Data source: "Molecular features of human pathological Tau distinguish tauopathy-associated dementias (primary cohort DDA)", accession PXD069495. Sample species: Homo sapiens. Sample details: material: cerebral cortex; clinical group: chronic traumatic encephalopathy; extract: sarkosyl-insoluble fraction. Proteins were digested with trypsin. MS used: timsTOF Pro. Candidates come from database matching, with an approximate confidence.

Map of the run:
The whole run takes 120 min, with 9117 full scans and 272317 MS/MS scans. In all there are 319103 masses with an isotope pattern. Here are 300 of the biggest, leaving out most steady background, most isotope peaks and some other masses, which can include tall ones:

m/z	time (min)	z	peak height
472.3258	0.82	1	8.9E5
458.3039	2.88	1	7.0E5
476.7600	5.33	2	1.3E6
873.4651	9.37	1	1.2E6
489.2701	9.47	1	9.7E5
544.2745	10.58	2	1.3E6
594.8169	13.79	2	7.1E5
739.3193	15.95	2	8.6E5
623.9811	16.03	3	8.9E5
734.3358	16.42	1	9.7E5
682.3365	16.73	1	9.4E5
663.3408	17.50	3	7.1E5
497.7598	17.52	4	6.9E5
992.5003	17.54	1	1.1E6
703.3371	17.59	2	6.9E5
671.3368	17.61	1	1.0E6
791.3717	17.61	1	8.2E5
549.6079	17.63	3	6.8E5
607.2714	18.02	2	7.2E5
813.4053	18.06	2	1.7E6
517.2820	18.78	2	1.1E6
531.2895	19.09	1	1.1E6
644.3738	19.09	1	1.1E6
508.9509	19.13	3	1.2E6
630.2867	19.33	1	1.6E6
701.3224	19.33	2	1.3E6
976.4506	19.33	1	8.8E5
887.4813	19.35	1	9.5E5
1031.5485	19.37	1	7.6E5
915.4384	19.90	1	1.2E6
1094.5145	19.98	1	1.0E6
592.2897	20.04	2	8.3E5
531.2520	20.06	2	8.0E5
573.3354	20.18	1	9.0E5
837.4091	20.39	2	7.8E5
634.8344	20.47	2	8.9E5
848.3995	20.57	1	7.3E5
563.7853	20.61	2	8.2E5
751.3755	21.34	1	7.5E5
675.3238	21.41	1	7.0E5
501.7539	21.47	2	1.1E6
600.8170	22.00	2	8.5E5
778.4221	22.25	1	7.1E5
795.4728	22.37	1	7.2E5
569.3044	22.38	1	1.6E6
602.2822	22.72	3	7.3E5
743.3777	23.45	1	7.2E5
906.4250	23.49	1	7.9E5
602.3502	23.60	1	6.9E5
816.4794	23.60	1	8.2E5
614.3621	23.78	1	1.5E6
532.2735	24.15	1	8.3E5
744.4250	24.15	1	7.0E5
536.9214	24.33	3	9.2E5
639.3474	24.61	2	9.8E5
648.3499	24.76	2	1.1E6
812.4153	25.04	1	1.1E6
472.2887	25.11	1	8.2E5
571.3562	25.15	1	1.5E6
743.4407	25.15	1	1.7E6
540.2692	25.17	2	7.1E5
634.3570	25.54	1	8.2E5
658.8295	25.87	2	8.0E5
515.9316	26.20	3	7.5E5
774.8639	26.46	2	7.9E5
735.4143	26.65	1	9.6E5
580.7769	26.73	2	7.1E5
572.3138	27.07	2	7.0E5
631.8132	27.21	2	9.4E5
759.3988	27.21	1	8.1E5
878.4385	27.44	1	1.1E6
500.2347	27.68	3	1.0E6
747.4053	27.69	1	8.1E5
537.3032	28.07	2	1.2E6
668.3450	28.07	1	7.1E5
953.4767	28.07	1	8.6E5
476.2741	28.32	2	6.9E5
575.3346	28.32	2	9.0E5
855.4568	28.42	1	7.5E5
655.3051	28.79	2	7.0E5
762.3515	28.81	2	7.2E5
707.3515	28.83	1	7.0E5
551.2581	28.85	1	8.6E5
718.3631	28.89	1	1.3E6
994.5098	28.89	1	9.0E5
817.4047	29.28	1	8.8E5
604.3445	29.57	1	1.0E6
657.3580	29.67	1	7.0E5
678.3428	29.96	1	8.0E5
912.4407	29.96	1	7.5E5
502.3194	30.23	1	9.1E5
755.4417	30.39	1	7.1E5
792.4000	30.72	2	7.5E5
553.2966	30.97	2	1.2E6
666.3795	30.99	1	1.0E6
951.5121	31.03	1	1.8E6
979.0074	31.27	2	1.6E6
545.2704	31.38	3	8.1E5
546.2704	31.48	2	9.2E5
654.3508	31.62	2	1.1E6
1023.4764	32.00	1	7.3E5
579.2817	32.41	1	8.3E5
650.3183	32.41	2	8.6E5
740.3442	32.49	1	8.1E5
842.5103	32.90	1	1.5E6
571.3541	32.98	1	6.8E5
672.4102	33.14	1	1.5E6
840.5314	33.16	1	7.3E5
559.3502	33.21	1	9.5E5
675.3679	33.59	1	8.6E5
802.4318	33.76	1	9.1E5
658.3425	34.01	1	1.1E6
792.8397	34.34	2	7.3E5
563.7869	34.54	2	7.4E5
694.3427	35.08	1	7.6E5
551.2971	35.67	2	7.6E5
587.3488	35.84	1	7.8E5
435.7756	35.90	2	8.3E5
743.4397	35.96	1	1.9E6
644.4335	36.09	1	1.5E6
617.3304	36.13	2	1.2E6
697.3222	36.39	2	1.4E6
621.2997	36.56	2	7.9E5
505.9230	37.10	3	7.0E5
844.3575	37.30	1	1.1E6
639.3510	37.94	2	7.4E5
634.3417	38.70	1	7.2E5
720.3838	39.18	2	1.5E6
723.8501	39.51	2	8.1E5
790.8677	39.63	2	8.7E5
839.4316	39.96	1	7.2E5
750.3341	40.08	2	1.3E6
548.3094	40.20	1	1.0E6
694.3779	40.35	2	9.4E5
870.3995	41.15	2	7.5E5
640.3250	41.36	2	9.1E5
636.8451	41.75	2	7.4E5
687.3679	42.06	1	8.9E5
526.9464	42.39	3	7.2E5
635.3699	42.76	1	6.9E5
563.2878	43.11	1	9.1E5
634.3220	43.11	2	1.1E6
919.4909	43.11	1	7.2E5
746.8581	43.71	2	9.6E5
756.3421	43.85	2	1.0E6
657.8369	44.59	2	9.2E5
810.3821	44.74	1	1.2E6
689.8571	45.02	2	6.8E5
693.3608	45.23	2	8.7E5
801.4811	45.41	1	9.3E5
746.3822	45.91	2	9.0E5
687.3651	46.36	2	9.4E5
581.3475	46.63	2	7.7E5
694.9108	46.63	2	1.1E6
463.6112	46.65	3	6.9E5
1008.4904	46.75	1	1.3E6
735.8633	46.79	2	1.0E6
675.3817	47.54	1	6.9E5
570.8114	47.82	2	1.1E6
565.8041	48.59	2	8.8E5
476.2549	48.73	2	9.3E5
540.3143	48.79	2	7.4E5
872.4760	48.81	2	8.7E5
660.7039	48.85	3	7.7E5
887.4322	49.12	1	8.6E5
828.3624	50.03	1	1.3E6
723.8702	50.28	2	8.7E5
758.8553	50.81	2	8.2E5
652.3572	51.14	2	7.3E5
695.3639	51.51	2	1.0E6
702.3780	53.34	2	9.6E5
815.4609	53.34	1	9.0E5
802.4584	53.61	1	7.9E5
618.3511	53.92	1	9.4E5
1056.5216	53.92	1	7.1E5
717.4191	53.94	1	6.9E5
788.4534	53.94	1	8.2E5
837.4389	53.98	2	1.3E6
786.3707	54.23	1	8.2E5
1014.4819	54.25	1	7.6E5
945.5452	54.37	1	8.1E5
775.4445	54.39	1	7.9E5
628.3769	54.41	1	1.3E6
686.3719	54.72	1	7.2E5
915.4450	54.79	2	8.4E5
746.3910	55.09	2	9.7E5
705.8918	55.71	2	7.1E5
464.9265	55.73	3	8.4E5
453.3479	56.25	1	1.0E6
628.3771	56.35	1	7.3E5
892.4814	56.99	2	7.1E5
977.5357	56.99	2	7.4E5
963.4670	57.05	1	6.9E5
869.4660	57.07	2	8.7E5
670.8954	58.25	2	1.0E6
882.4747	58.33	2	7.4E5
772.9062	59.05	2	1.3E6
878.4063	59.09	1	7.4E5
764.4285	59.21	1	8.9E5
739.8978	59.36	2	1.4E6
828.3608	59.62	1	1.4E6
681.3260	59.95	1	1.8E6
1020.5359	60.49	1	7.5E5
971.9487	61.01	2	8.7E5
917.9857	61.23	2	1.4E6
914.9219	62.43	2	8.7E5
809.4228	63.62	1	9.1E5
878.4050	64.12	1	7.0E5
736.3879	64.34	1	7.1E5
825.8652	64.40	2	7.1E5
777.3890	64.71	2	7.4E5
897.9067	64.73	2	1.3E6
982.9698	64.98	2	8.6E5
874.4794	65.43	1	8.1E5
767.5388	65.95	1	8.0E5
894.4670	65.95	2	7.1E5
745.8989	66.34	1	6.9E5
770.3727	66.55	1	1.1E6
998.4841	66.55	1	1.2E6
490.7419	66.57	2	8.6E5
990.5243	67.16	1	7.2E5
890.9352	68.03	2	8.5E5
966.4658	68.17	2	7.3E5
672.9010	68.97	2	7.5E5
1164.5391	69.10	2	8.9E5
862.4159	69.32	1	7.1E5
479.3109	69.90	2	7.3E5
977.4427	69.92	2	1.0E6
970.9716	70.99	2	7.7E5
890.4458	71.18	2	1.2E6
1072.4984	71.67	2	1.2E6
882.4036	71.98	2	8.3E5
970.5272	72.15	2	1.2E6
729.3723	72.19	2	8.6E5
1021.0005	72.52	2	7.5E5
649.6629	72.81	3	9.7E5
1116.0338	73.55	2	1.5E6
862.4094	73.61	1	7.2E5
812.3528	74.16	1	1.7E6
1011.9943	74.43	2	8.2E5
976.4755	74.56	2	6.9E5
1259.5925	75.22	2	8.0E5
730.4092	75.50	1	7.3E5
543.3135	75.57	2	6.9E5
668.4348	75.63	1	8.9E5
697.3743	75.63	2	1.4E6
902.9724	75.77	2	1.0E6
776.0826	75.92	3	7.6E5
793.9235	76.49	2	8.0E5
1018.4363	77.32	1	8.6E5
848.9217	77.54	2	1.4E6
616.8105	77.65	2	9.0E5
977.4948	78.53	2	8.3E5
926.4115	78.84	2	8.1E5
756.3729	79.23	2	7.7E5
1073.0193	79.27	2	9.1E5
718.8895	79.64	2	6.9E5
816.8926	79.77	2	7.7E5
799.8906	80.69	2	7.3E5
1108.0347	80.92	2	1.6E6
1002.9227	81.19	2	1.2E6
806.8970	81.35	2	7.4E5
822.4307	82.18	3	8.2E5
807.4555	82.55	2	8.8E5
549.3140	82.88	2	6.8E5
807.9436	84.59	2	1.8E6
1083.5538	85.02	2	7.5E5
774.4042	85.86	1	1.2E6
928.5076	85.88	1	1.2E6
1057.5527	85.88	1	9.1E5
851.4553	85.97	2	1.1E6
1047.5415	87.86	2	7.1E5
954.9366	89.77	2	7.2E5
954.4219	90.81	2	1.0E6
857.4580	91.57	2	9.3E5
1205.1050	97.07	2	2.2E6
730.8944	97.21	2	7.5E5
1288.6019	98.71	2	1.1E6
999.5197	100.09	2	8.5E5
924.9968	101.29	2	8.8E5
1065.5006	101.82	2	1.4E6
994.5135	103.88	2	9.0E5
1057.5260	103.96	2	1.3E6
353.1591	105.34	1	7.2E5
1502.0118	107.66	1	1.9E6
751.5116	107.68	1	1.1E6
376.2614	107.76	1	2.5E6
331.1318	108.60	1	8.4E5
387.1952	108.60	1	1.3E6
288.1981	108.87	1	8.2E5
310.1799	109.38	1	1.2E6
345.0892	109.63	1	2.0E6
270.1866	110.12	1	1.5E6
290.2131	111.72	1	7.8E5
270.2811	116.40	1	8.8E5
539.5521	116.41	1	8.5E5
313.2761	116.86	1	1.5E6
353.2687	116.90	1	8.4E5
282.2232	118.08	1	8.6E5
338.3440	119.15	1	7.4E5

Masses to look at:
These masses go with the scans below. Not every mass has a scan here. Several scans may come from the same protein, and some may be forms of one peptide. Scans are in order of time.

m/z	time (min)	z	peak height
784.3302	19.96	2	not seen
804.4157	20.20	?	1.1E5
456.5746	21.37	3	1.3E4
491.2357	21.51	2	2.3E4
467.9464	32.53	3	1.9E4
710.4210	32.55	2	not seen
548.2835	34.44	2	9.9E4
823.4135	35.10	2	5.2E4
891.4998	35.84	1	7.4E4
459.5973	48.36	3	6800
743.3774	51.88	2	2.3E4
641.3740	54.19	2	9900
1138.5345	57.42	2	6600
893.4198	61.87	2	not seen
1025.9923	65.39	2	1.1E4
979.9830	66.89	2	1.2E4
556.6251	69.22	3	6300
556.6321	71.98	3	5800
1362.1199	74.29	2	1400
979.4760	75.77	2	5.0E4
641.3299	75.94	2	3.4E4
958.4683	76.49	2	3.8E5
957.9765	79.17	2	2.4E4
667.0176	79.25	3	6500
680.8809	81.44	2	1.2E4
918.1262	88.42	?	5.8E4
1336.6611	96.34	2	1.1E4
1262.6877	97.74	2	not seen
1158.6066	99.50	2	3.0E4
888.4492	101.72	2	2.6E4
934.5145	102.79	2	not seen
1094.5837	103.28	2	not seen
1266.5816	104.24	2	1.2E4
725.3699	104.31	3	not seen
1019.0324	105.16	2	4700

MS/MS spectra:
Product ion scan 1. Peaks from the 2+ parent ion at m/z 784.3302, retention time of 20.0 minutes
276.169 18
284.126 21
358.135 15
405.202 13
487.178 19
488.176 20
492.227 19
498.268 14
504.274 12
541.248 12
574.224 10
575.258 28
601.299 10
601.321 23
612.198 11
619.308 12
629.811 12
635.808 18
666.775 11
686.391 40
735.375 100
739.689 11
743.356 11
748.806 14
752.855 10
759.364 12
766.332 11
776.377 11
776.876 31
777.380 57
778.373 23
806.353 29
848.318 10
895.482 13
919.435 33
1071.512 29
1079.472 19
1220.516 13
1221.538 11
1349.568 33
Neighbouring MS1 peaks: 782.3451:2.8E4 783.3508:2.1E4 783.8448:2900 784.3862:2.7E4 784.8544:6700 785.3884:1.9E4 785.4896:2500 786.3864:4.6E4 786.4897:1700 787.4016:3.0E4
Peak annotations:
y2 +TR	276.169
y4 +LD	504.274
y5 +D	619.308
y7 +GT	777.380
y9 +C[+71.0371]Q	1079.472
b4	358.135
b5 +E	487.178
y5-H2O	601.299
y7-H2O	759.364
Sequence: NGGEEC[+71.0371]QGTDLDTR at M+2
Chance of being right: 90%
Could also be: nothing close
Source protein: Netrin receptor UNC5A (UNC5A, Q6ZN44)

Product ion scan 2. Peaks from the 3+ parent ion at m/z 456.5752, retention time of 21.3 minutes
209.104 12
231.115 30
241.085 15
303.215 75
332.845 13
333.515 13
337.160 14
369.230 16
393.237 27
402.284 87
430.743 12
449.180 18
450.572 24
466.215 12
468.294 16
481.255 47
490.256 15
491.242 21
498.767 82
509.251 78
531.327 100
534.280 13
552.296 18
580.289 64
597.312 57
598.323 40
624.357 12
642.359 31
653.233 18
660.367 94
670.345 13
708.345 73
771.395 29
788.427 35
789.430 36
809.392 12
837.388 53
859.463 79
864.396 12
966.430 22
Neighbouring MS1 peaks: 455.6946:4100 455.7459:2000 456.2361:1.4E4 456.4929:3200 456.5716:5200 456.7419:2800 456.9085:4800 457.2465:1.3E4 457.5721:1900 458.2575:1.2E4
Peak annotations:
y2 +KR	303.215
y3 +V	402.284
y4 +E	531.327
y5 +E	660.367
y6 +Q	788.427
y7 +A	859.463
y8²⁺ +H	498.767
y8³⁺	332.845
b4	509.251
b5 +A	580.289
b6 +Q	708.345
b7 +E	837.388
b8 +E	966.430
y5-H2O	642.359
y6-NH3	771.395
y8-NH3²⁺	490.256
b4-H2O	491.242
a2	231.115
a4	481.255
a5	552.296
a7	809.392
prec-H2O³⁺	450.572
int(HA)	209.104
int(HAQ)	337.160
Sequence: [-18.0106]-EFLHAQEEVKR
Chance of being right: 75%
Could also be: something unlisted 25%
Source protein: 26S proteasome regulatory subunit 6B (PSMC4, P43686), if the peptide is right

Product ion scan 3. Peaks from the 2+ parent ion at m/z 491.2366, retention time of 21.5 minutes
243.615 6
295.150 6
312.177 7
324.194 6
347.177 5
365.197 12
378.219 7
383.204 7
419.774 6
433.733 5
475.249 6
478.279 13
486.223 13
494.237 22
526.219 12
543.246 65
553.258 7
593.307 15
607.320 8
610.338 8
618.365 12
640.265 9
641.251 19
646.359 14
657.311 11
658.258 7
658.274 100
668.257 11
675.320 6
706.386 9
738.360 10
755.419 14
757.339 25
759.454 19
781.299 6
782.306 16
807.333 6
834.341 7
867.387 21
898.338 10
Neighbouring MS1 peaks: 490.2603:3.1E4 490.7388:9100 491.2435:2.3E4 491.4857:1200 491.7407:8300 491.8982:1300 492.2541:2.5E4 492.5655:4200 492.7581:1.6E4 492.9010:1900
Peak annotations:
y2 +HR	312.177
y3 +C[+71.0371]	486.223
y4 +G	543.246
y5 +D	658.274
y6 +V	757.339
b3 +[-17.0265]-QLV	324.194
b7	807.333
y2-NH3	295.150
y4-NH3	526.219
y5-H2O	640.265
y5-NH3	641.251
Sequence: [-17.0265]-QLVDGC[+71.0371]HR
Chance of being right: 99%
Could also be: nothing close
Source protein: Alpha-1-syntrophin (SNTA1, Q13424)

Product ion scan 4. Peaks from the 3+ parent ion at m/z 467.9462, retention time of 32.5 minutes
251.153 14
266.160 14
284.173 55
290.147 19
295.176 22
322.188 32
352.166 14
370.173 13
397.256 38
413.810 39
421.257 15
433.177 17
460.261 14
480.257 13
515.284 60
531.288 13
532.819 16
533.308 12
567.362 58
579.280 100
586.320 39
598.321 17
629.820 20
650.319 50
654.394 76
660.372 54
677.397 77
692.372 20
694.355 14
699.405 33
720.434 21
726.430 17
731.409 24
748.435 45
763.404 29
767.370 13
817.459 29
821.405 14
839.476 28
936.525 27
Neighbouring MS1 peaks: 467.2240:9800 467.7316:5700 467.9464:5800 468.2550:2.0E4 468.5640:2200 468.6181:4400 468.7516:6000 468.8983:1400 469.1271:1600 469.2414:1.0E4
Peak annotations:
y2 +HK	284.173
y3 +L	397.256
y5 +VA	567.362
y6 +S	654.394
y8 +NA	839.476
y9 +P	936.525
y10²⁺ +K	532.819
b6	677.397
b7 +A	748.435
y2-H2O	266.160
y9-NH3²⁺	460.261
b6-NH3	660.372
b7-NH3	731.409
b8-H2O	817.459
int(LH)	251.153
int(ALH)	322.188
int(PNAS)	370.173
int(VALH)	421.257
Sequence: [-18.0106]-ELLKPNASVALHK
Chance of being right: 50%
Could also be: something unlisted 50%
Source protein: 26S proteasome regulatory subunit 6B (PSMC4, P43686), if the peptide is right

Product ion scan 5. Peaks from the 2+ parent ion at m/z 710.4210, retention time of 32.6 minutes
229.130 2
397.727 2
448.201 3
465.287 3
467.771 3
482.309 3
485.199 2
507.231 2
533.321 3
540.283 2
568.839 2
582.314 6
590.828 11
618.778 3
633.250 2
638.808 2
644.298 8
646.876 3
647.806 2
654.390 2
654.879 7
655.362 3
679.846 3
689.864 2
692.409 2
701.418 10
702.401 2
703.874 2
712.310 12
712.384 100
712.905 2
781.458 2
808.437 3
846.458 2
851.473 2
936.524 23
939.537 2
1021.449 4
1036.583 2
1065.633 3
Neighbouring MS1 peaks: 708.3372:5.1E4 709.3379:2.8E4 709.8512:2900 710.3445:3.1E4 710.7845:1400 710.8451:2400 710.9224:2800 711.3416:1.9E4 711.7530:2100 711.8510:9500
Peak annotations:
y6	654.390
y9 +PNA	936.524
b11²⁺	568.839
b9-H2O²⁺	467.771
prec-H2O²⁺	701.418
Sequence: ELLKPNASVALHK
Chance of being right: 90%
Could also be: nothing close
Source protein: 26S proteasome regulatory subunit 6B (PSMC4, P43686)

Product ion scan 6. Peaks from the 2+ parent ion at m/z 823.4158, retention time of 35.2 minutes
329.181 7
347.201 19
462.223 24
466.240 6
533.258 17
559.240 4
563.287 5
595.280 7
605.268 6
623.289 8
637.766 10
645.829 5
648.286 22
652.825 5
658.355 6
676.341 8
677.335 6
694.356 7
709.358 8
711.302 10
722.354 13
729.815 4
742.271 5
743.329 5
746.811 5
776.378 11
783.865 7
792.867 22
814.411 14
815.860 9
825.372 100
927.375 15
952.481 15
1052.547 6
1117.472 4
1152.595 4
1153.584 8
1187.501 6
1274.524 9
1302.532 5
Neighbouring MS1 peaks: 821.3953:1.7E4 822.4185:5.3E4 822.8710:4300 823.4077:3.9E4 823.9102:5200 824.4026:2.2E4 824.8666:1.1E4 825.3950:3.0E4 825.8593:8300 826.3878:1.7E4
Peak annotations:
y8	952.481
y10 +TV	1152.595
y13²⁺ +AGH	709.358
b6	595.280
b7 +V	694.356
y3-H2O	329.181
b7-H2O	676.341
b11-H2O	1153.584
b13-NH3²⁺	677.335
prec-H2O²⁺	814.411
Sequence: LDAGHTVYQVSQAEK
Chance of being right: 90%
Could also be: nothing close
Source protein: von Willebrand factor A domain-containing protein 8 (VWA8, A3KMH1)

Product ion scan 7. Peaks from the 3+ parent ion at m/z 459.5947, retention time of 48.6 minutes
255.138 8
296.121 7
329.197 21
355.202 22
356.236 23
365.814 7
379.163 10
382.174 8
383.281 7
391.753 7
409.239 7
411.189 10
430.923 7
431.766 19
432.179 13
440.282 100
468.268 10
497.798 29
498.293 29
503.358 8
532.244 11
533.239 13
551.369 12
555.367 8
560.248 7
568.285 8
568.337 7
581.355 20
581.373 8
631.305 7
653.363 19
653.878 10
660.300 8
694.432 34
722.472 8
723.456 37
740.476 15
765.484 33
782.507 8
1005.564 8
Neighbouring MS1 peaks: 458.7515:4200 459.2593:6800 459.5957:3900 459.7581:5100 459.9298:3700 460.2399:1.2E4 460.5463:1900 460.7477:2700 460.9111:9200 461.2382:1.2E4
Peak annotations:
y3 +PGR	329.197
y6²⁺ +LLR	356.236
y7 +A	782.507
y7²⁺	391.753
y8²⁺ +P	440.282
y9²⁺ +D	497.798
y12²⁺ +DT[-18.0106]L	653.363
y4-NH3	468.268
y5-NH3	581.355
y6-NH3	694.432
y7-NH3	765.484
y8-NH3²⁺	431.766
int(LLR)	383.281
int(PALLR)	551.369
Sequence: ADT[-18.0106]LDPALLRPGR
Chance of being right: 55%
Could also be: AD[-18.0106]TLDPALLRPGR 35%
The doubt is over which residue is modified.
Source protein: 26S proteasome regulatory subunit 6B (PSMC4, P43686)

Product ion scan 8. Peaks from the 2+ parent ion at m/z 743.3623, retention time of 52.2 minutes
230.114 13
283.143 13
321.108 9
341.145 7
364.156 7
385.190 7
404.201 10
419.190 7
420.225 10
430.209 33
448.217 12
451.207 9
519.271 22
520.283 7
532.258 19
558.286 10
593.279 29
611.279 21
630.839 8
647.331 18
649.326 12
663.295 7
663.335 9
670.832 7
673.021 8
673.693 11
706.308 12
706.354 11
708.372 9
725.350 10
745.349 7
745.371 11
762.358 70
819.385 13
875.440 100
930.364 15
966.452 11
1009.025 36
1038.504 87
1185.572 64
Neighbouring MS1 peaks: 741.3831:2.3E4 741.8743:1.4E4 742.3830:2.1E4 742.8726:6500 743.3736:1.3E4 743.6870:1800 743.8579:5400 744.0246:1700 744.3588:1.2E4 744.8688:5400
Peak annotations:
y4	519.271
y5 +Q	647.331
y6 +D	762.358
y7 +I	875.440
y8 +Y	1038.504
y9 +F	1185.572
b3 +AGT	230.114
b5 +AF	448.217
b6 +Y	611.279
b4-H2O	283.143
b5-H2O	430.209
b7-H2O	706.354
a5	420.225
Sequence: AGTAFYIDQC[+71.0371]AVR
Chance of being right: 99%
Could also be: nothing close
Source protein: von Willebrand factor A domain-containing protein 8 (VWA8, A3KMH1)

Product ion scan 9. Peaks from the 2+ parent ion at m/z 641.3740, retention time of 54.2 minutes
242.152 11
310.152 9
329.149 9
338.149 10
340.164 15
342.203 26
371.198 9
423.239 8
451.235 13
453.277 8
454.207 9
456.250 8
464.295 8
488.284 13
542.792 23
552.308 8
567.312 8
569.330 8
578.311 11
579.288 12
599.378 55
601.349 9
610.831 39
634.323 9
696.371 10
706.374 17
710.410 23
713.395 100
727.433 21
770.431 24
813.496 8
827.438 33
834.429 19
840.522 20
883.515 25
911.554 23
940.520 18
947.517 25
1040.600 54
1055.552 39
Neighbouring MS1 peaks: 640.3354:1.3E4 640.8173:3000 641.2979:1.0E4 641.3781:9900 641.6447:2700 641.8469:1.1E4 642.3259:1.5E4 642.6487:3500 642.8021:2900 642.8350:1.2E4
Peak annotations:
y5	599.378
y6 +Q	727.433
y7 +L	840.522
y8 +A	911.554
y9 +E	1040.600
b2 +LQ	242.152
b3 +E	371.198
y6-NH3	710.410
int(QEA)	329.149
Sequence: LQEALQPILEK
Chance of being right: 99%
Could also be: nothing close
Source protein: Regulator of G-protein signaling 14 (RGS14, O43566)

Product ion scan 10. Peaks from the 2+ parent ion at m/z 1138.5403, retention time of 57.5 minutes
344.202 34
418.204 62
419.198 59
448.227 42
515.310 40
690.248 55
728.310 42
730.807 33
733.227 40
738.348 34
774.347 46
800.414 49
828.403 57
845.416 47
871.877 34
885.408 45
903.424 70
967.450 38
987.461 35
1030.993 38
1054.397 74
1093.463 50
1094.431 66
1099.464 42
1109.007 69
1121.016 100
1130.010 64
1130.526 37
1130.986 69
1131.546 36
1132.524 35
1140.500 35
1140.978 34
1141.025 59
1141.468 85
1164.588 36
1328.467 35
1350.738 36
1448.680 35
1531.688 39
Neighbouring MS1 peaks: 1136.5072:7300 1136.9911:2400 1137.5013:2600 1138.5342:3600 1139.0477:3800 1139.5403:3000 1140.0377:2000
Peak annotations:
y4	418.204
y8	828.403
y9 +G	885.408
b3 +MVL	344.202
b15	1448.680
prec-NH3²⁺	1130.010
Sequence: MVLAVSDGELSSTTGPQGQGEGR
Chance of being right: 60%
Could also be: something unlisted 40%
Source protein: Regulator of G-protein signaling 14 (RGS14, O43566), if the peptide is right

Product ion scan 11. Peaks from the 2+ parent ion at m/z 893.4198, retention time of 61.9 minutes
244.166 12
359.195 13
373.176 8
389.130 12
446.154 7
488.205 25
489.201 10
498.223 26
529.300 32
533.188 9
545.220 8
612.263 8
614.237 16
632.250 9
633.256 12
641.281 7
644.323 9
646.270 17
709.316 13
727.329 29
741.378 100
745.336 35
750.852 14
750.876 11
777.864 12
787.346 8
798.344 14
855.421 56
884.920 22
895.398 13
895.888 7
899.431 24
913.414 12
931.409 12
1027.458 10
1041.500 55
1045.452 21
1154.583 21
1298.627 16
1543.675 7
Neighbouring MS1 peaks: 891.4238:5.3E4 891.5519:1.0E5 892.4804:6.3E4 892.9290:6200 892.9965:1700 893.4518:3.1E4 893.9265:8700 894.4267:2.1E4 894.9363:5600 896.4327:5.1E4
Peak annotations: none made
Sequence: unassigned

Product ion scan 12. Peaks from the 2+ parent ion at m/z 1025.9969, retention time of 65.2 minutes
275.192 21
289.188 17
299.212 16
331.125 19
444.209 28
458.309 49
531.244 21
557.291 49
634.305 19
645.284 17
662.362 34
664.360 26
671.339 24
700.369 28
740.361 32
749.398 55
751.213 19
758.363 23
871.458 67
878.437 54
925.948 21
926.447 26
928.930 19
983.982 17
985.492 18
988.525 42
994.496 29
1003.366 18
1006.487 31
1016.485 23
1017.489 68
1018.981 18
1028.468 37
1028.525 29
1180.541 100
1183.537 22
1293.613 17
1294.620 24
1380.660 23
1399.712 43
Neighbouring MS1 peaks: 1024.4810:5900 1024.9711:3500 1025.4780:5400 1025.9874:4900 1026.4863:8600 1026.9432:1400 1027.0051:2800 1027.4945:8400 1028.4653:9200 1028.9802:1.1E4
Peak annotations:
y4	458.309
y6 +GM[+15.9949]	662.362
y7 +S	749.398
y8 +E	878.437
y9 +Q	1006.487
y10 +C[+71.0371]	1180.541
y11 +I	1293.613
y12 +S	1380.660
y17²⁺	925.948
b5	444.209
b6 +I	557.291
b7 +N	671.339
b8 +S	758.363
b9 +I	871.458
b8-H2O	740.361
b10-NH3	1028.468
prec-NH3²⁺	1017.489
int(SGAD)	331.125
y17²⁺ iso1	926.447
y11 iso1	1294.620
Sequence: ISGADINSIC[+71.0371]QESGM[+15.9949]LAVR
Chance of being right: 99%
Could also be: nothing close
Source protein: 26S proteasome regulatory subunit 6B (PSMC4, P43686)

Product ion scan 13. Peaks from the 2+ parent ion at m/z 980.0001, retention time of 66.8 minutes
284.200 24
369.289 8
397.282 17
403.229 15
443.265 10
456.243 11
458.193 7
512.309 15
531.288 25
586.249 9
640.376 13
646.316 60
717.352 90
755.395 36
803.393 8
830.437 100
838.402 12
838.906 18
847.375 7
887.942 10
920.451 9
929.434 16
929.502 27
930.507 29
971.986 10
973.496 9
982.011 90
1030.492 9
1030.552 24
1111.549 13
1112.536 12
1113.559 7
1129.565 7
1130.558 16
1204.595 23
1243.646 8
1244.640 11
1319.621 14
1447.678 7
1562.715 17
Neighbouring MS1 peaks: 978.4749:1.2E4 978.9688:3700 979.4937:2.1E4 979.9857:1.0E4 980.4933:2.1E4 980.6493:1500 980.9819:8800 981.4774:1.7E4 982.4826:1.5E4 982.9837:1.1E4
Peak annotations:
y3 +EVR	403.229
y4 +Q	531.288
y5 +D	646.316
y6 +A	717.352
y7 +L	830.437
y8 +V	929.502
y9 +T	1030.552
y10 +C[+71.0371]	1204.595
y11 +D	1319.621
y12 +Q	1447.678
y13 +D	1562.715
y14²⁺ +L	838.402
y15²⁺ +V	887.942
b3 +ALV	284.200
b4 +L	397.282
b5 +D	512.309
b6 +Q	640.376
b7 +D	755.395
b8 +C[+71.0371]	929.434
b9 +T	1030.492
b10 +V	1129.565
b10-H2O	1111.549
b10-NH3	1112.536
a4	369.289
int(VLDQ)	456.243
y14²⁺ iso1	838.906
y8 iso1	930.507
Sequence: ALVLDQDC[+71.0371]TVLADQEVR
Chance of being right: 99%
Could also be: nothing close
Source protein: Regulator of G-protein signaling 14 (RGS14, O43566)

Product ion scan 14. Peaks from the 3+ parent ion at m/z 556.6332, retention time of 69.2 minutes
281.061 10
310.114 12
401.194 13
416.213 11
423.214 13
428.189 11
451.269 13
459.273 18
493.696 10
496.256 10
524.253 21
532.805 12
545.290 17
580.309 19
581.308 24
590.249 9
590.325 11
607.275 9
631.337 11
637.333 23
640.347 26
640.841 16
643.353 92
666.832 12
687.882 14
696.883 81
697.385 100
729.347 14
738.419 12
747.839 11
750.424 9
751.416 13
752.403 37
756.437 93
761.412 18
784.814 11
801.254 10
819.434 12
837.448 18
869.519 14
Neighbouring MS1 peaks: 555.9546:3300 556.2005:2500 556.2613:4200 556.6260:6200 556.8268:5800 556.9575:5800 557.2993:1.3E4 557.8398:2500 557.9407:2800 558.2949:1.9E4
Peak annotations:
y7	643.353
y8 +L	756.437
y9 +L	869.519
y13²⁺	640.347
y14²⁺ +L	696.883
y8-H2O	738.419
y12-NH3²⁺	581.308
y13-H2O²⁺	631.337
y14-H2O²⁺	687.882
y15-NH3²⁺	752.403
int(N[+0.9840]GH)	310.114
int(HLLS)	451.269
y14²⁺ iso1	697.385
Sequence: FQLTN[+0.9840]GHLLSPLGGGR
Chance of being right: 80%
Could also be: something unlisted 20%
Source protein: Netrin receptor UNC5A (UNC5A, Q6ZN44), if the peptide is right

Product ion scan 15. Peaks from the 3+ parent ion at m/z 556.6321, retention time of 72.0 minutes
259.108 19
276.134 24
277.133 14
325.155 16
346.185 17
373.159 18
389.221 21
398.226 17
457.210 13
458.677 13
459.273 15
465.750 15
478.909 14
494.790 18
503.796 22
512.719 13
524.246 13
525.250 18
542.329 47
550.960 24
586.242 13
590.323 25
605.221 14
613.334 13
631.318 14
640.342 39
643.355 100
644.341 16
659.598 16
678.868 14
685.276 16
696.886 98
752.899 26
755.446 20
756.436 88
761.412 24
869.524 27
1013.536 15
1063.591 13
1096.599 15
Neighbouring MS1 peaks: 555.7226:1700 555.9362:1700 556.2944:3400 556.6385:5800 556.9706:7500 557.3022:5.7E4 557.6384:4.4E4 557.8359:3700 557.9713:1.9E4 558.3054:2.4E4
Peak annotations:
y4	346.185
y5 +L	459.273
y7 +SP	643.355
y8 +L	756.436
y9 +L	869.524
y10²⁺ +H	503.796
y11 +G	1063.591
y13²⁺ +TN[+0.9840]	640.342
y14²⁺ +L	696.886
b2 +FQ	276.134
b3 +L	389.221
y10-H2O²⁺	494.790
b2-NH3	259.108
prec-NH3³⁺	550.960
Sequence: FQLTN[+0.9840]GHLLSPLGGGR
Chance of being right: 95%
Could also be: nothing close
Source protein: Netrin receptor UNC5A (UNC5A, Q6ZN44)

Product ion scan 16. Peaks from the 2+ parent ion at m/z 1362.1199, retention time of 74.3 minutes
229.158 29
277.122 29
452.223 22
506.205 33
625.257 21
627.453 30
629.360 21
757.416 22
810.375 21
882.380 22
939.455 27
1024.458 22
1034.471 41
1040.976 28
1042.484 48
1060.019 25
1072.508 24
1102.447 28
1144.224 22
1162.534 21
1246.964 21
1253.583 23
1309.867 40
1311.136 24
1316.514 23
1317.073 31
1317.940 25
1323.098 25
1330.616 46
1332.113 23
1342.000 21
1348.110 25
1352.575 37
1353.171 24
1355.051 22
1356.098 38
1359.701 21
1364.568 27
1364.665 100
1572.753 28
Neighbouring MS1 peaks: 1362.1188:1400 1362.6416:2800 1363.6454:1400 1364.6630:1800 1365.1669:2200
Peak annotations:
y8	1034.471
y9 +Q	1162.534
b9	1042.484
b9-H2O	1024.458
Sequence: FGFSSC[+71.0371]TLQVEQYQPEM[+15.9949]AQC[+71.0371]LR
Chance of being right: 60%
Could also be: something unlisted 40%
Source protein: Probable proton-coupled zinc antiporter SLC30A3 (SLC30A3, Q99726), if the peptide is right

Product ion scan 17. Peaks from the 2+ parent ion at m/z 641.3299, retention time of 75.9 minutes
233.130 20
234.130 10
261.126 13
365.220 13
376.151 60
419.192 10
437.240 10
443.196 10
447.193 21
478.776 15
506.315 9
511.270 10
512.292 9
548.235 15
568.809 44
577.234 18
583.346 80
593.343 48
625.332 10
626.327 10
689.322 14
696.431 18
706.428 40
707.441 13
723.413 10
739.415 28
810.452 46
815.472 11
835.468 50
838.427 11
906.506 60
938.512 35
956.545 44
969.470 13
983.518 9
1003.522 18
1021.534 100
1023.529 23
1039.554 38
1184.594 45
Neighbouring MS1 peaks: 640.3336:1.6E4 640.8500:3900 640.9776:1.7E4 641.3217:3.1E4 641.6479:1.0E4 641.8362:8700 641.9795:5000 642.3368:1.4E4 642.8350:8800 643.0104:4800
Peak annotations:
y4	506.315
y5 +S	593.343
y6 +L	706.428
y7 +E	835.468
y8 +A	906.506
y9 +D	1021.534
y9²⁺	511.270
y10 +Y	1184.594
b2 +PY	261.126
b3 +D	376.151
b4 +A	447.193
b6 +EL	689.322
y9-H2O	1003.522
a2	233.130
a4	419.192
Sequence: PYDAELSFALR
Chance of being right: 99%
Could also be: nothing close
Source protein: Alpha-1-syntrophin (SNTA1, Q13424)

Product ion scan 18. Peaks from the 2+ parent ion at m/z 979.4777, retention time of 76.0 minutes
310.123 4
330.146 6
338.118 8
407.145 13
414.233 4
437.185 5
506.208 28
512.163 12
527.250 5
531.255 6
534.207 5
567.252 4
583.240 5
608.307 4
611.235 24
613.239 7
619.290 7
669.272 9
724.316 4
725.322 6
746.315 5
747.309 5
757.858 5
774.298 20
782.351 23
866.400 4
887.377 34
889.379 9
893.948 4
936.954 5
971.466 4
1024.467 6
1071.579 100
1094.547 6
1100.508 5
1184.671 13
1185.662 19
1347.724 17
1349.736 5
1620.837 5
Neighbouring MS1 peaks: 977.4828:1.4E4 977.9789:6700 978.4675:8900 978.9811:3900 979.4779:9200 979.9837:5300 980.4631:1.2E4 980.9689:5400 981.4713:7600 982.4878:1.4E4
Peak annotations:
y11	1071.579
y12 +L	1184.671
y13 +Y	1347.724
y15 +C[+71.0371]V	1620.837
b2 +YC[+71.0371]	338.118
b3 +C[+71.0371]	512.163
b4 +V	611.235
b5 +Y	774.298
b6 +L	887.377
a2	310.123
a4	583.240
int(C[+71.0371]VY)	437.185
Sequence: YC[+71.0371]C[+71.0371]VYLPDGTASLALAR
Chance of being right: 90%
Could also be: nothing close
Source protein: Regulator of G-protein signaling 14 (RGS14, O43566)

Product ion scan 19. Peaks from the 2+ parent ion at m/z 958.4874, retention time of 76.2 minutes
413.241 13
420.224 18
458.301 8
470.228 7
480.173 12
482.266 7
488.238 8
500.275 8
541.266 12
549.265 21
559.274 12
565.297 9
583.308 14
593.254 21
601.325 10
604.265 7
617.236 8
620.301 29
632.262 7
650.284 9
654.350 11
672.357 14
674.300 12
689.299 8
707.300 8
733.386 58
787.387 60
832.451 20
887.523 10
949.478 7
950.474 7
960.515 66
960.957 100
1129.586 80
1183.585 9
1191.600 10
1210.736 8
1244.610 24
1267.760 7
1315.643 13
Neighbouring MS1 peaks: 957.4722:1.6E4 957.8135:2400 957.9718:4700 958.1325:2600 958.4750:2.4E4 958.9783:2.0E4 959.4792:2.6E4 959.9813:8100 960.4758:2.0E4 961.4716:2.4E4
Peak annotations:
y4	420.224
y5 +E	549.265
y6 +A	620.301
y7 +L	733.386
y8 +V	832.451
y11 +PEA	1129.586
y11²⁺	565.297
y12 +D	1244.610
y13 +A	1315.643
b4	413.241
b5 +S	500.275
b6 +T	601.325
b7 +A	672.357
b8 +D	787.387
b12	1183.585
b5-H2O	482.266
b6-H2O	583.308
b7-H2O	654.350
prec-H2O²⁺	949.478
Sequence: LAIDSTADPEAVLAEASSR
Chance of being right: 99%
Could also be: nothing close
Source protein: Probable proton-coupled zinc antiporter SLC30A3 (SLC30A3, Q99726)

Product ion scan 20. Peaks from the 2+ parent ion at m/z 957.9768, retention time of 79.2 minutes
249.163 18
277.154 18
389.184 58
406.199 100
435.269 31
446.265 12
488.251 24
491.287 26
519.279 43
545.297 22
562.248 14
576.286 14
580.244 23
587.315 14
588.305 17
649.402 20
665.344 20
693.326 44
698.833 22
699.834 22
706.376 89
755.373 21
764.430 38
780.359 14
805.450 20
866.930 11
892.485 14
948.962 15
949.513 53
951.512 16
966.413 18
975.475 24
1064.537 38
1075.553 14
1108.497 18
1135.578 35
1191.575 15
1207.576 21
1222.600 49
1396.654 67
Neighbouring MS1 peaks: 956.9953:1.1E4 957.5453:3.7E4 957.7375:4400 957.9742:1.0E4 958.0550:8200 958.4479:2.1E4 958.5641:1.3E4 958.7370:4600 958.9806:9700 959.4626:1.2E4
Peak annotations:
y3 +FLR	435.269
y5 +TL	649.402
y6 +D	764.430
y7 +Q	892.485
y8 +G	949.513
y9 +D	1064.537
y10 +A	1135.578
y11 +S	1222.600
y12 +C[+71.0371]	1396.654
y12²⁺	698.833
y13²⁺ +I	755.373
b2 +YL	277.154
b3 +E	406.199
b4 +I	519.279
b5 +C[+71.0371]	693.326
b6 +S	780.359
b8 +AD	966.413
a2	249.163
a4	491.287
prec-H2O²⁺	948.962
Sequence: YLEIC[+71.0371]SADGQDTLFLR
Chance of being right: 99%
Could also be: nothing close
Source protein: Alpha-1-syntrophin (SNTA1, Q13424)

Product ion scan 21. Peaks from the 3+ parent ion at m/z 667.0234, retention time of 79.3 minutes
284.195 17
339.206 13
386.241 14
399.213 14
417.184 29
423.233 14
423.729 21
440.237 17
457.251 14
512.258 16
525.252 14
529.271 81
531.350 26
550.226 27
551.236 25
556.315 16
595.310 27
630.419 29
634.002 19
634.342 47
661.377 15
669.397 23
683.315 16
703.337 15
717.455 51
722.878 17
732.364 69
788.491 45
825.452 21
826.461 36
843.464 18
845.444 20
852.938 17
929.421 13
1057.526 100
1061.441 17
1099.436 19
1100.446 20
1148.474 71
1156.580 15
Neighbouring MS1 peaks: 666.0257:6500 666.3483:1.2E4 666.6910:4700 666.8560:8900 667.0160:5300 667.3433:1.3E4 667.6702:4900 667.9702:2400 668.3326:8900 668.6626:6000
Peak annotations:
y5	595.310
y6 +H	732.364
y7 +L	845.444
y7²⁺	423.233
y9 +PD	1057.526
y9²⁺	529.271
y10 +V	1156.580
y17³⁺	634.002
b5	556.315
b6 +L	669.397
b8 +SS	843.464
b8-H2O	825.452
int(PDLHGY)	683.315
Sequence: VPVIM[+15.9949]LSSVPDLHGYIDK
Chance of being right: 90%
Could also be: nothing close
Source protein: Guanine nucleotide exchange factor DBS (MCF2L, O15068)

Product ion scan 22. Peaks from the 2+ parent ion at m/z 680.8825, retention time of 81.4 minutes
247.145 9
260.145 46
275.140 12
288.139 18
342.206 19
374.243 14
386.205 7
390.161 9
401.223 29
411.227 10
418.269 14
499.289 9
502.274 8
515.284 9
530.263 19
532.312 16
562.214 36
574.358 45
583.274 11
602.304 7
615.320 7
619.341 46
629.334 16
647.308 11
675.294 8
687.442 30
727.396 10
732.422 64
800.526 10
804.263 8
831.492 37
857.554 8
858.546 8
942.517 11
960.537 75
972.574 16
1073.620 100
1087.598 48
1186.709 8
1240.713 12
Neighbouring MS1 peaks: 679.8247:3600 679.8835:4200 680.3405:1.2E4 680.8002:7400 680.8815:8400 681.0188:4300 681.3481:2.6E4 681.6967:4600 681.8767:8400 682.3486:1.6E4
Peak annotations:
y4	418.269
y5 +N	532.312
y6 +S	619.341
y7 +L	732.422
y8 +V	831.492
y9 +E	960.537
y10 +I	1073.620
y11 +I	1186.709
b2 +C[+71.0371]I	288.139
b3 +I	401.223
b4 +E	530.263
b5 +V	629.334
y5-NH3	515.284
y6-NH3	602.304
y9-H2O	942.517
a2	260.145
a4	502.274
int(LSNA)	386.205
Sequence: C[+71.0371]IIEVLSNALSK
Chance of being right: 99%
Could also be: nothing close
Source protein: Secretogranin-1 (CHGB, P05060)

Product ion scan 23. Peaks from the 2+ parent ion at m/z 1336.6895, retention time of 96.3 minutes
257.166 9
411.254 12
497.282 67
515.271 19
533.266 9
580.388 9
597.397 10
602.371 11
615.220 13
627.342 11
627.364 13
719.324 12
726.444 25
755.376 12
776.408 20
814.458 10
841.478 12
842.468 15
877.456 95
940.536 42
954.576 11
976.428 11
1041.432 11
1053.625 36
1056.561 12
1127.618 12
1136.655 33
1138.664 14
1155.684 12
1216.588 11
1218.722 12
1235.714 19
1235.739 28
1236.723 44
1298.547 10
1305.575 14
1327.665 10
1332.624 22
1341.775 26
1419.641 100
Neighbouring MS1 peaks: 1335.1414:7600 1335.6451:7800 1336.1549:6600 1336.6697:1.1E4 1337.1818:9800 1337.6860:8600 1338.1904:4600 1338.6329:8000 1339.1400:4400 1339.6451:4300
Peak annotations:
y5	497.282
y9	877.456
y14	1332.624
y15 +S	1419.641
b6	597.397
b7 +E	726.444
b8 +D	841.478
b9 +V	940.536
b10 +L	1053.625
b11-H2O	1136.655
b12-H2O	1235.714
Sequence: VLLSLAEDVLTVSPADGDPGPEPGAPR
Chance of being right: 90%
Could also be: nothing close
Source protein: Alpha-1-syntrophin (SNTA1, Q13424)

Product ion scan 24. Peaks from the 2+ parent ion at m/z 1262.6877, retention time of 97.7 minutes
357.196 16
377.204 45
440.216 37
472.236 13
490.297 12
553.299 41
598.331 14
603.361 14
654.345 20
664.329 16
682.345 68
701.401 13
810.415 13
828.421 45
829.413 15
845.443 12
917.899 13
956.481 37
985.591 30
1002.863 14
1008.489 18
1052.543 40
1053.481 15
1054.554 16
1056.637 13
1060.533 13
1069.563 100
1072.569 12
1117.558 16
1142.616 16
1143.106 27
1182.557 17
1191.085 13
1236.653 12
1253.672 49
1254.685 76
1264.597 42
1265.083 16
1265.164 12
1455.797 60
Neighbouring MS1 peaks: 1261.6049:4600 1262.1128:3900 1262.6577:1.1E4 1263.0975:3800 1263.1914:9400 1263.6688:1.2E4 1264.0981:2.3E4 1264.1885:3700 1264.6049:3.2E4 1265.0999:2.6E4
Peak annotations:
y3 +TEK	377.204
y4 +L	490.297
y5 +L	603.361
y9	985.591
y10 +A	1056.637
y15	1455.797
b5	598.331
b7 +TE	828.421
b8 +Q	956.481
b9 +L	1069.563
b11 +PS	1253.672
y13-NH3	1254.685
b6-NH3	682.345
b7-H2O	810.415
b9-NH3	1052.543
int(LTEQ)	472.236
Sequence: QIGWLTEQLPSGGTAPTLALLTEK
Chance of being right: 90%
Could also be: nothing close
Source protein: Alpha-1-syntrophin (SNTA1, Q13424)

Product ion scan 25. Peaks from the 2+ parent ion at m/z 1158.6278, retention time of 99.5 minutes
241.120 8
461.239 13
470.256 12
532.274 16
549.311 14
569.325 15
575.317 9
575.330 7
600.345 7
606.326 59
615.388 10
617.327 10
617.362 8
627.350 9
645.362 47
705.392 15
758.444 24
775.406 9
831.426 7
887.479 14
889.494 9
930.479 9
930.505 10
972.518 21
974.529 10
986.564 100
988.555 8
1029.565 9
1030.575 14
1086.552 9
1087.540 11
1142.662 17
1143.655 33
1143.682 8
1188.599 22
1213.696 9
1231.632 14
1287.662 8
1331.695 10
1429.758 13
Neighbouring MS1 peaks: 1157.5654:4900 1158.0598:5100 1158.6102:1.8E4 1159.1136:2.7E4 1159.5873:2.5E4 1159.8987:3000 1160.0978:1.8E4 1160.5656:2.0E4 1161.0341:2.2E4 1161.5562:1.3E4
Peak annotations:
y5	549.311
y6 +G	606.326
y7 +V	705.392
y10 +PAL	986.564
y12 +GV	1142.662
y13 +A	1213.696
y15 +SE	1429.758
b4	461.239
b6 +LA	645.362
b7 +L	758.444
b8 +E	887.479
b9 +S	974.529
b12 +EAG	1231.632
y5-NH3	532.274
b6-H2O	627.350
a6	617.362
Sequence: FAELLALESEAGVPALVGPSAFK
Chance of being right: 98%
Could also be: nothing close
Source protein: Netrin receptor UNC5A (UNC5A, Q6ZN44)
Further peaks fit a co-eluting peptide: DIALGVFDVVVTDPSC[+71.0371]PASVLK/2 at m/z 1158.62, with b8 831.426, y9 972.518, b10 1029.565, y10 1087.540, y11 1188.599, y12 1287.662

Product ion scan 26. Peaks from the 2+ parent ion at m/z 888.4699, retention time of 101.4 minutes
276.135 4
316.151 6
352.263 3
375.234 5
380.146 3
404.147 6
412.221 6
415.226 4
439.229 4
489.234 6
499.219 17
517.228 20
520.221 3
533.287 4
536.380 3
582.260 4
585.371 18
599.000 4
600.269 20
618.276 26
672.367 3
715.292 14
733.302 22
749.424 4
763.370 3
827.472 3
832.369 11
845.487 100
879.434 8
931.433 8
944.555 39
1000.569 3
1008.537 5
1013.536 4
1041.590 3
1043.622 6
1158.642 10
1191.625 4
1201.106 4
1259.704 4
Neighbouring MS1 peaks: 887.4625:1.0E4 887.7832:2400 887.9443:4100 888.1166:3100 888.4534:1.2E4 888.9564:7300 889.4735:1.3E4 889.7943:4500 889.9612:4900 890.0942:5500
Peak annotations: none made
Sequence: none found

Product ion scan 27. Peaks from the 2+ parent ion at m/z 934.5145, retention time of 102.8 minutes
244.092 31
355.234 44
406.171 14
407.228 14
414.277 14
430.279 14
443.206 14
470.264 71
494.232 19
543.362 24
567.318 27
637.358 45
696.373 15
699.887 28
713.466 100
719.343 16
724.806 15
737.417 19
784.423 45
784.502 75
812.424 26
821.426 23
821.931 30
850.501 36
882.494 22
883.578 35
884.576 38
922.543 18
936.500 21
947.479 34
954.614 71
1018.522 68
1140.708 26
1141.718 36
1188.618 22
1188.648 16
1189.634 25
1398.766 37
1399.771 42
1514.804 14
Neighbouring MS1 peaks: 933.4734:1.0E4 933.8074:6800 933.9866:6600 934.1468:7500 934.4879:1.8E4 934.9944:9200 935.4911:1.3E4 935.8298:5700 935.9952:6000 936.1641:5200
Peak annotations:
y5	637.358
y6 +F	784.423
y7 +Y	947.479
y8 +A	1018.522
y10 +GL	1188.618
y12 +PL	1398.766
y12²⁺	699.887
y14²⁺ +QD	821.426
b3 +LLQ	355.234
b4 +D	470.264
b5 +P	567.318
b7 +LG	737.417
b8 +L	850.501
y14-H2O²⁺	812.424
int(QD)	244.092
y14²⁺ iso1	821.931
y12 iso1	1399.771
Sequence: LLQDPLGLAYFTEFLK
Chance of being right: 99%
Could also be: nothing close
Source protein: Regulator of G-protein signaling 14 (RGS14, O43566)

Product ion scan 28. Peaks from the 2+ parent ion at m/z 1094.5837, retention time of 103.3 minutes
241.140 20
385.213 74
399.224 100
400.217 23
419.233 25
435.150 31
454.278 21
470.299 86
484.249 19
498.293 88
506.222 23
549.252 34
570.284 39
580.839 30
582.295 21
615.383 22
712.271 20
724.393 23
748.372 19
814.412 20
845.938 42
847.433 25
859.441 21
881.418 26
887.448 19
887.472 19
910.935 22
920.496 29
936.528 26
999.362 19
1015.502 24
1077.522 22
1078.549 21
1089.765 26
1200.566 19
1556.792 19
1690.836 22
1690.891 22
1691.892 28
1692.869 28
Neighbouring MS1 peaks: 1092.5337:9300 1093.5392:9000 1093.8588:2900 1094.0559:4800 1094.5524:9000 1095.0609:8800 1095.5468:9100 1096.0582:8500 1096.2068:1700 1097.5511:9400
Peak annotations:
y5	615.383
y14	1690.891
y14²⁺	845.938
b4	399.224
b5 +V	498.293
b7 +PE	724.393
b9 +VL	936.528
a5	470.299
y14 iso1	1691.892
Sequence: VELGVPEVLMFETEDLVLR
Chance of being right: 90%
Could also be: nothing close
Source protein: GAS2-like protein 1 (GAS2L1, Q99501)

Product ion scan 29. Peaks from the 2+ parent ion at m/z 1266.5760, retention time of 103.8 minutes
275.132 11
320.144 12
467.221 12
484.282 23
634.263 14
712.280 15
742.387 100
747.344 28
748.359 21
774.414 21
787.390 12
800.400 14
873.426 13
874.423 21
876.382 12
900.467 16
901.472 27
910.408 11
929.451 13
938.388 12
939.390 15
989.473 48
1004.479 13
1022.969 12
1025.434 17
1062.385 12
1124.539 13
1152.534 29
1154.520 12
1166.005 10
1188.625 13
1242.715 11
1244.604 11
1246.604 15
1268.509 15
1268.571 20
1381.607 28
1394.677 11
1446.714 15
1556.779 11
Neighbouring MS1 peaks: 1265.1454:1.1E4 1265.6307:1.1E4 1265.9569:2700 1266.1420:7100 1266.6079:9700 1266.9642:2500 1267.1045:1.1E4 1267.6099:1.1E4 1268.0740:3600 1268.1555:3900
Peak annotations:
y4	467.221
y8	938.388
y9 +S	1025.434
b5	634.263
b6 +L	747.344
b7 +E	876.382
b8 +L	989.473
b9 +Y	1152.534
a9	1124.539
Sequence: DWQGFLELYLQNSPEAC[+71.0371]DYGL
Chance of being right: 90%
Could also be: nothing close
Source protein: Glutathione S-transferase omega-1 (GSTO1, P78417)

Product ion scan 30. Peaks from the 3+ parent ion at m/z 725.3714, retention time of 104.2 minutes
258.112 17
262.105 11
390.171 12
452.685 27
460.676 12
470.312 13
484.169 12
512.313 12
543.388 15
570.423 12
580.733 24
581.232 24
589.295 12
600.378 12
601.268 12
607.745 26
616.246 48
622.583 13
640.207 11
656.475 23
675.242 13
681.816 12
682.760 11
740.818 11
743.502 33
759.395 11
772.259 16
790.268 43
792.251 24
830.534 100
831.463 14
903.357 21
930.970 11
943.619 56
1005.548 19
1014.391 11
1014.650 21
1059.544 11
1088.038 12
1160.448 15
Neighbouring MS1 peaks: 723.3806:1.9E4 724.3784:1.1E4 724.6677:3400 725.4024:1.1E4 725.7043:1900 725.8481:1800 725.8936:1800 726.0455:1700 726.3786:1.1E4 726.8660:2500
Peak annotations:
y5	543.388
y6 +I	656.475
y7 +S	743.502
y8 +S	830.534
y9 +L	943.619
y10 +A	1014.650
b6	675.242
b7 +D	790.268
b8 +L	903.357
b10 +QE	1160.448
b7-H2O	772.259
b9-NH3	1014.391
Sequence: NC[+71.0371]EGAEDLQEALSSILGILK
Chance of being right: 90%
Could also be: nothing close
Source protein: Guanine nucleotide exchange factor DBS (MCF2L, O15068)

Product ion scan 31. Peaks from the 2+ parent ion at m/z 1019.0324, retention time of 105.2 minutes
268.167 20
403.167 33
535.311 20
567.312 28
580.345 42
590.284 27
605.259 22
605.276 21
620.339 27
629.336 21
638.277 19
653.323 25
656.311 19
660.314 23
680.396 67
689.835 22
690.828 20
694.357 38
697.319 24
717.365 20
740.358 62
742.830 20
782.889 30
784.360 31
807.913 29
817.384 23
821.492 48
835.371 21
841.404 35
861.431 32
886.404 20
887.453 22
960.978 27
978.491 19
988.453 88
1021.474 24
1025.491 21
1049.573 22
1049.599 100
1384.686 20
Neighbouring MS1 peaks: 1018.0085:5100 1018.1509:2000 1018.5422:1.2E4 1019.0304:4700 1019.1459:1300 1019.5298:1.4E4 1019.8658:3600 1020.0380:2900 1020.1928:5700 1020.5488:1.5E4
Peak annotations:
y6	653.323
y7 +S	740.358
y8 +T	841.404
y9 +F	988.453
b5	567.312
b6 +L	680.396
b9 +QQI	1049.599
int(PQILQ)	580.345
Sequence: DIPQILQQIFTSTM[+15.9949]LSSV
Chance of being right: 90%
Could also be: nothing close
Source protein: von Willebrand factor A domain-containing protein 8 (VWA8, A3KMH1)

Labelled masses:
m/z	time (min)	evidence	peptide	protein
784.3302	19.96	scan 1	NGGEEC[+71.0371]QGTDLDTR at M+2	UNC5A
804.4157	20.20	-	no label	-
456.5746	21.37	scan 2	[-18.0106]-EFLHAQEEVKR (uncertain)	PSMC4, if the peptide is right
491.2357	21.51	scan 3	[-17.0265]-QLVDGC[+71.0371]HR	SNTA1
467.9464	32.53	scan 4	[-18.0106]-ELLKPNASVALHK (uncertain)	PSMC4, if the peptide is right
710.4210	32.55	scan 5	ELLKPNASVALHK	PSMC4
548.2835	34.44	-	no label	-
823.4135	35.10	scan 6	LDAGHTVYQVSQAEK	VWA8
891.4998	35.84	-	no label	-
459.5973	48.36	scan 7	ADT[-18.0106]LDPALLRPGR (site uncertain)	PSMC4
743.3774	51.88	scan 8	AGTAFYIDQC[+71.0371]AVR	VWA8
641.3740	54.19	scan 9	LQEALQPILEK	RGS14
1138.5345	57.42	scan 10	MVLAVSDGELSSTTGPQGQGEGR (uncertain)	RGS14, if the peptide is right
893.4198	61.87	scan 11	no label	-
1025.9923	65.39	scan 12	ISGADINSIC[+71.0371]QESGM[+15.9949]LAVR	PSMC4
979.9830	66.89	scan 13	ALVLDQDC[+71.0371]TVLADQEVR	RGS14
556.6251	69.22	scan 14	FQLTN[+0.9840]GHLLSPLGGGR (uncertain)	UNC5A, if the peptide is right
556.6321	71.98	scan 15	FQLTN[+0.9840]GHLLSPLGGGR	UNC5A
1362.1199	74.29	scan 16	FGFSSC[+71.0371]TLQVEQYQPEM[+15.9949]AQC[+71.0371]LR (uncertain)	SLC30A3, if the peptide is right
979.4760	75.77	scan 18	YC[+71.0371]C[+71.0371]VYLPDGTASLALAR	RGS14
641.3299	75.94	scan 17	PYDAELSFALR	SNTA1
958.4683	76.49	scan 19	LAIDSTADPEAVLAEASSR	SLC30A3
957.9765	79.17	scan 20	YLEIC[+71.0371]SADGQDTLFLR	SNTA1
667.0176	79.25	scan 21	VPVIM[+15.9949]LSSVPDLHGYIDK	MCF2L
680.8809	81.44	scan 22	C[+71.0371]IIEVLSNALSK	CHGB
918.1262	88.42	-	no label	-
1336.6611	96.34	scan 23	VLLSLAEDVLTVSPADGDPGPEPGAPR	SNTA1
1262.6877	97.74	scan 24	QIGWLTEQLPSGGTAPTLALLTEK	SNTA1
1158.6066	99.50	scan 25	FAELLALESEAGVPALVGPSAFK	UNC5A
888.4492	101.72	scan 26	no label	-
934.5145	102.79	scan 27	LLQDPLGLAYFTEFLK	RGS14
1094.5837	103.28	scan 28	VELGVPEVLMFETEDLVLR	GAS2L1
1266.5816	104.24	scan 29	DWQGFLELYLQNSPEAC[+71.0371]DYGL	GSTO1
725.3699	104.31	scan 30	NC[+71.0371]EGAEDLQEALSSILGILK	MCF2L
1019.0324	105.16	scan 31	DIPQILQQIFTSTM[+15.9949]LSSV	VWA8

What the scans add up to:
- Scans 1, 15 and 25: 3 peptides of Netrin receptor UNC5A (UNC5A, Q6ZN44). These scans cover residues 273-286, 392-407 and 732-754 of its 842 residues. Scan 14 may belong here too.
- Scans 3, 17, 20, 23 and 24: 5 peptides of Alpha-1-syntrophin (SNTA1, Q13424). These scans cover residues 31-57, 235-250, 296-319, 359-369 and 395-402 of its 505 residues.
- Scans 5, 7 and 12: 3 peptides of 26S proteasome regulatory subunit 6B (PSMC4, P43686). These scans cover residues 122-134, 314-326 and 370-388 of its 418 residues. Scans 2 and 4 may belong here too.
- Scans 6, 8 and 31: 3 peptides of von Willebrand factor A domain-containing protein 8 (VWA8, A3KMH1). These scans cover residues 153-165, 1590-1604 and 1888-1905 of its 1905 residues.
- Scans 9, 13, 18 and 27: 4 peptides of Regulator of G-protein signaling 14 (RGS14, O43566). These scans cover residues 71-86, 303-319, 352-368 and 396-406 of its 566 residues. Scan 10 may belong here too.
- Scans 21 and 30: 2 peptides of Guanine nucleotide exchange factor DBS (MCF2L, O15068). These scans cover residues 192-209 and 787-806 of its 1137 residues.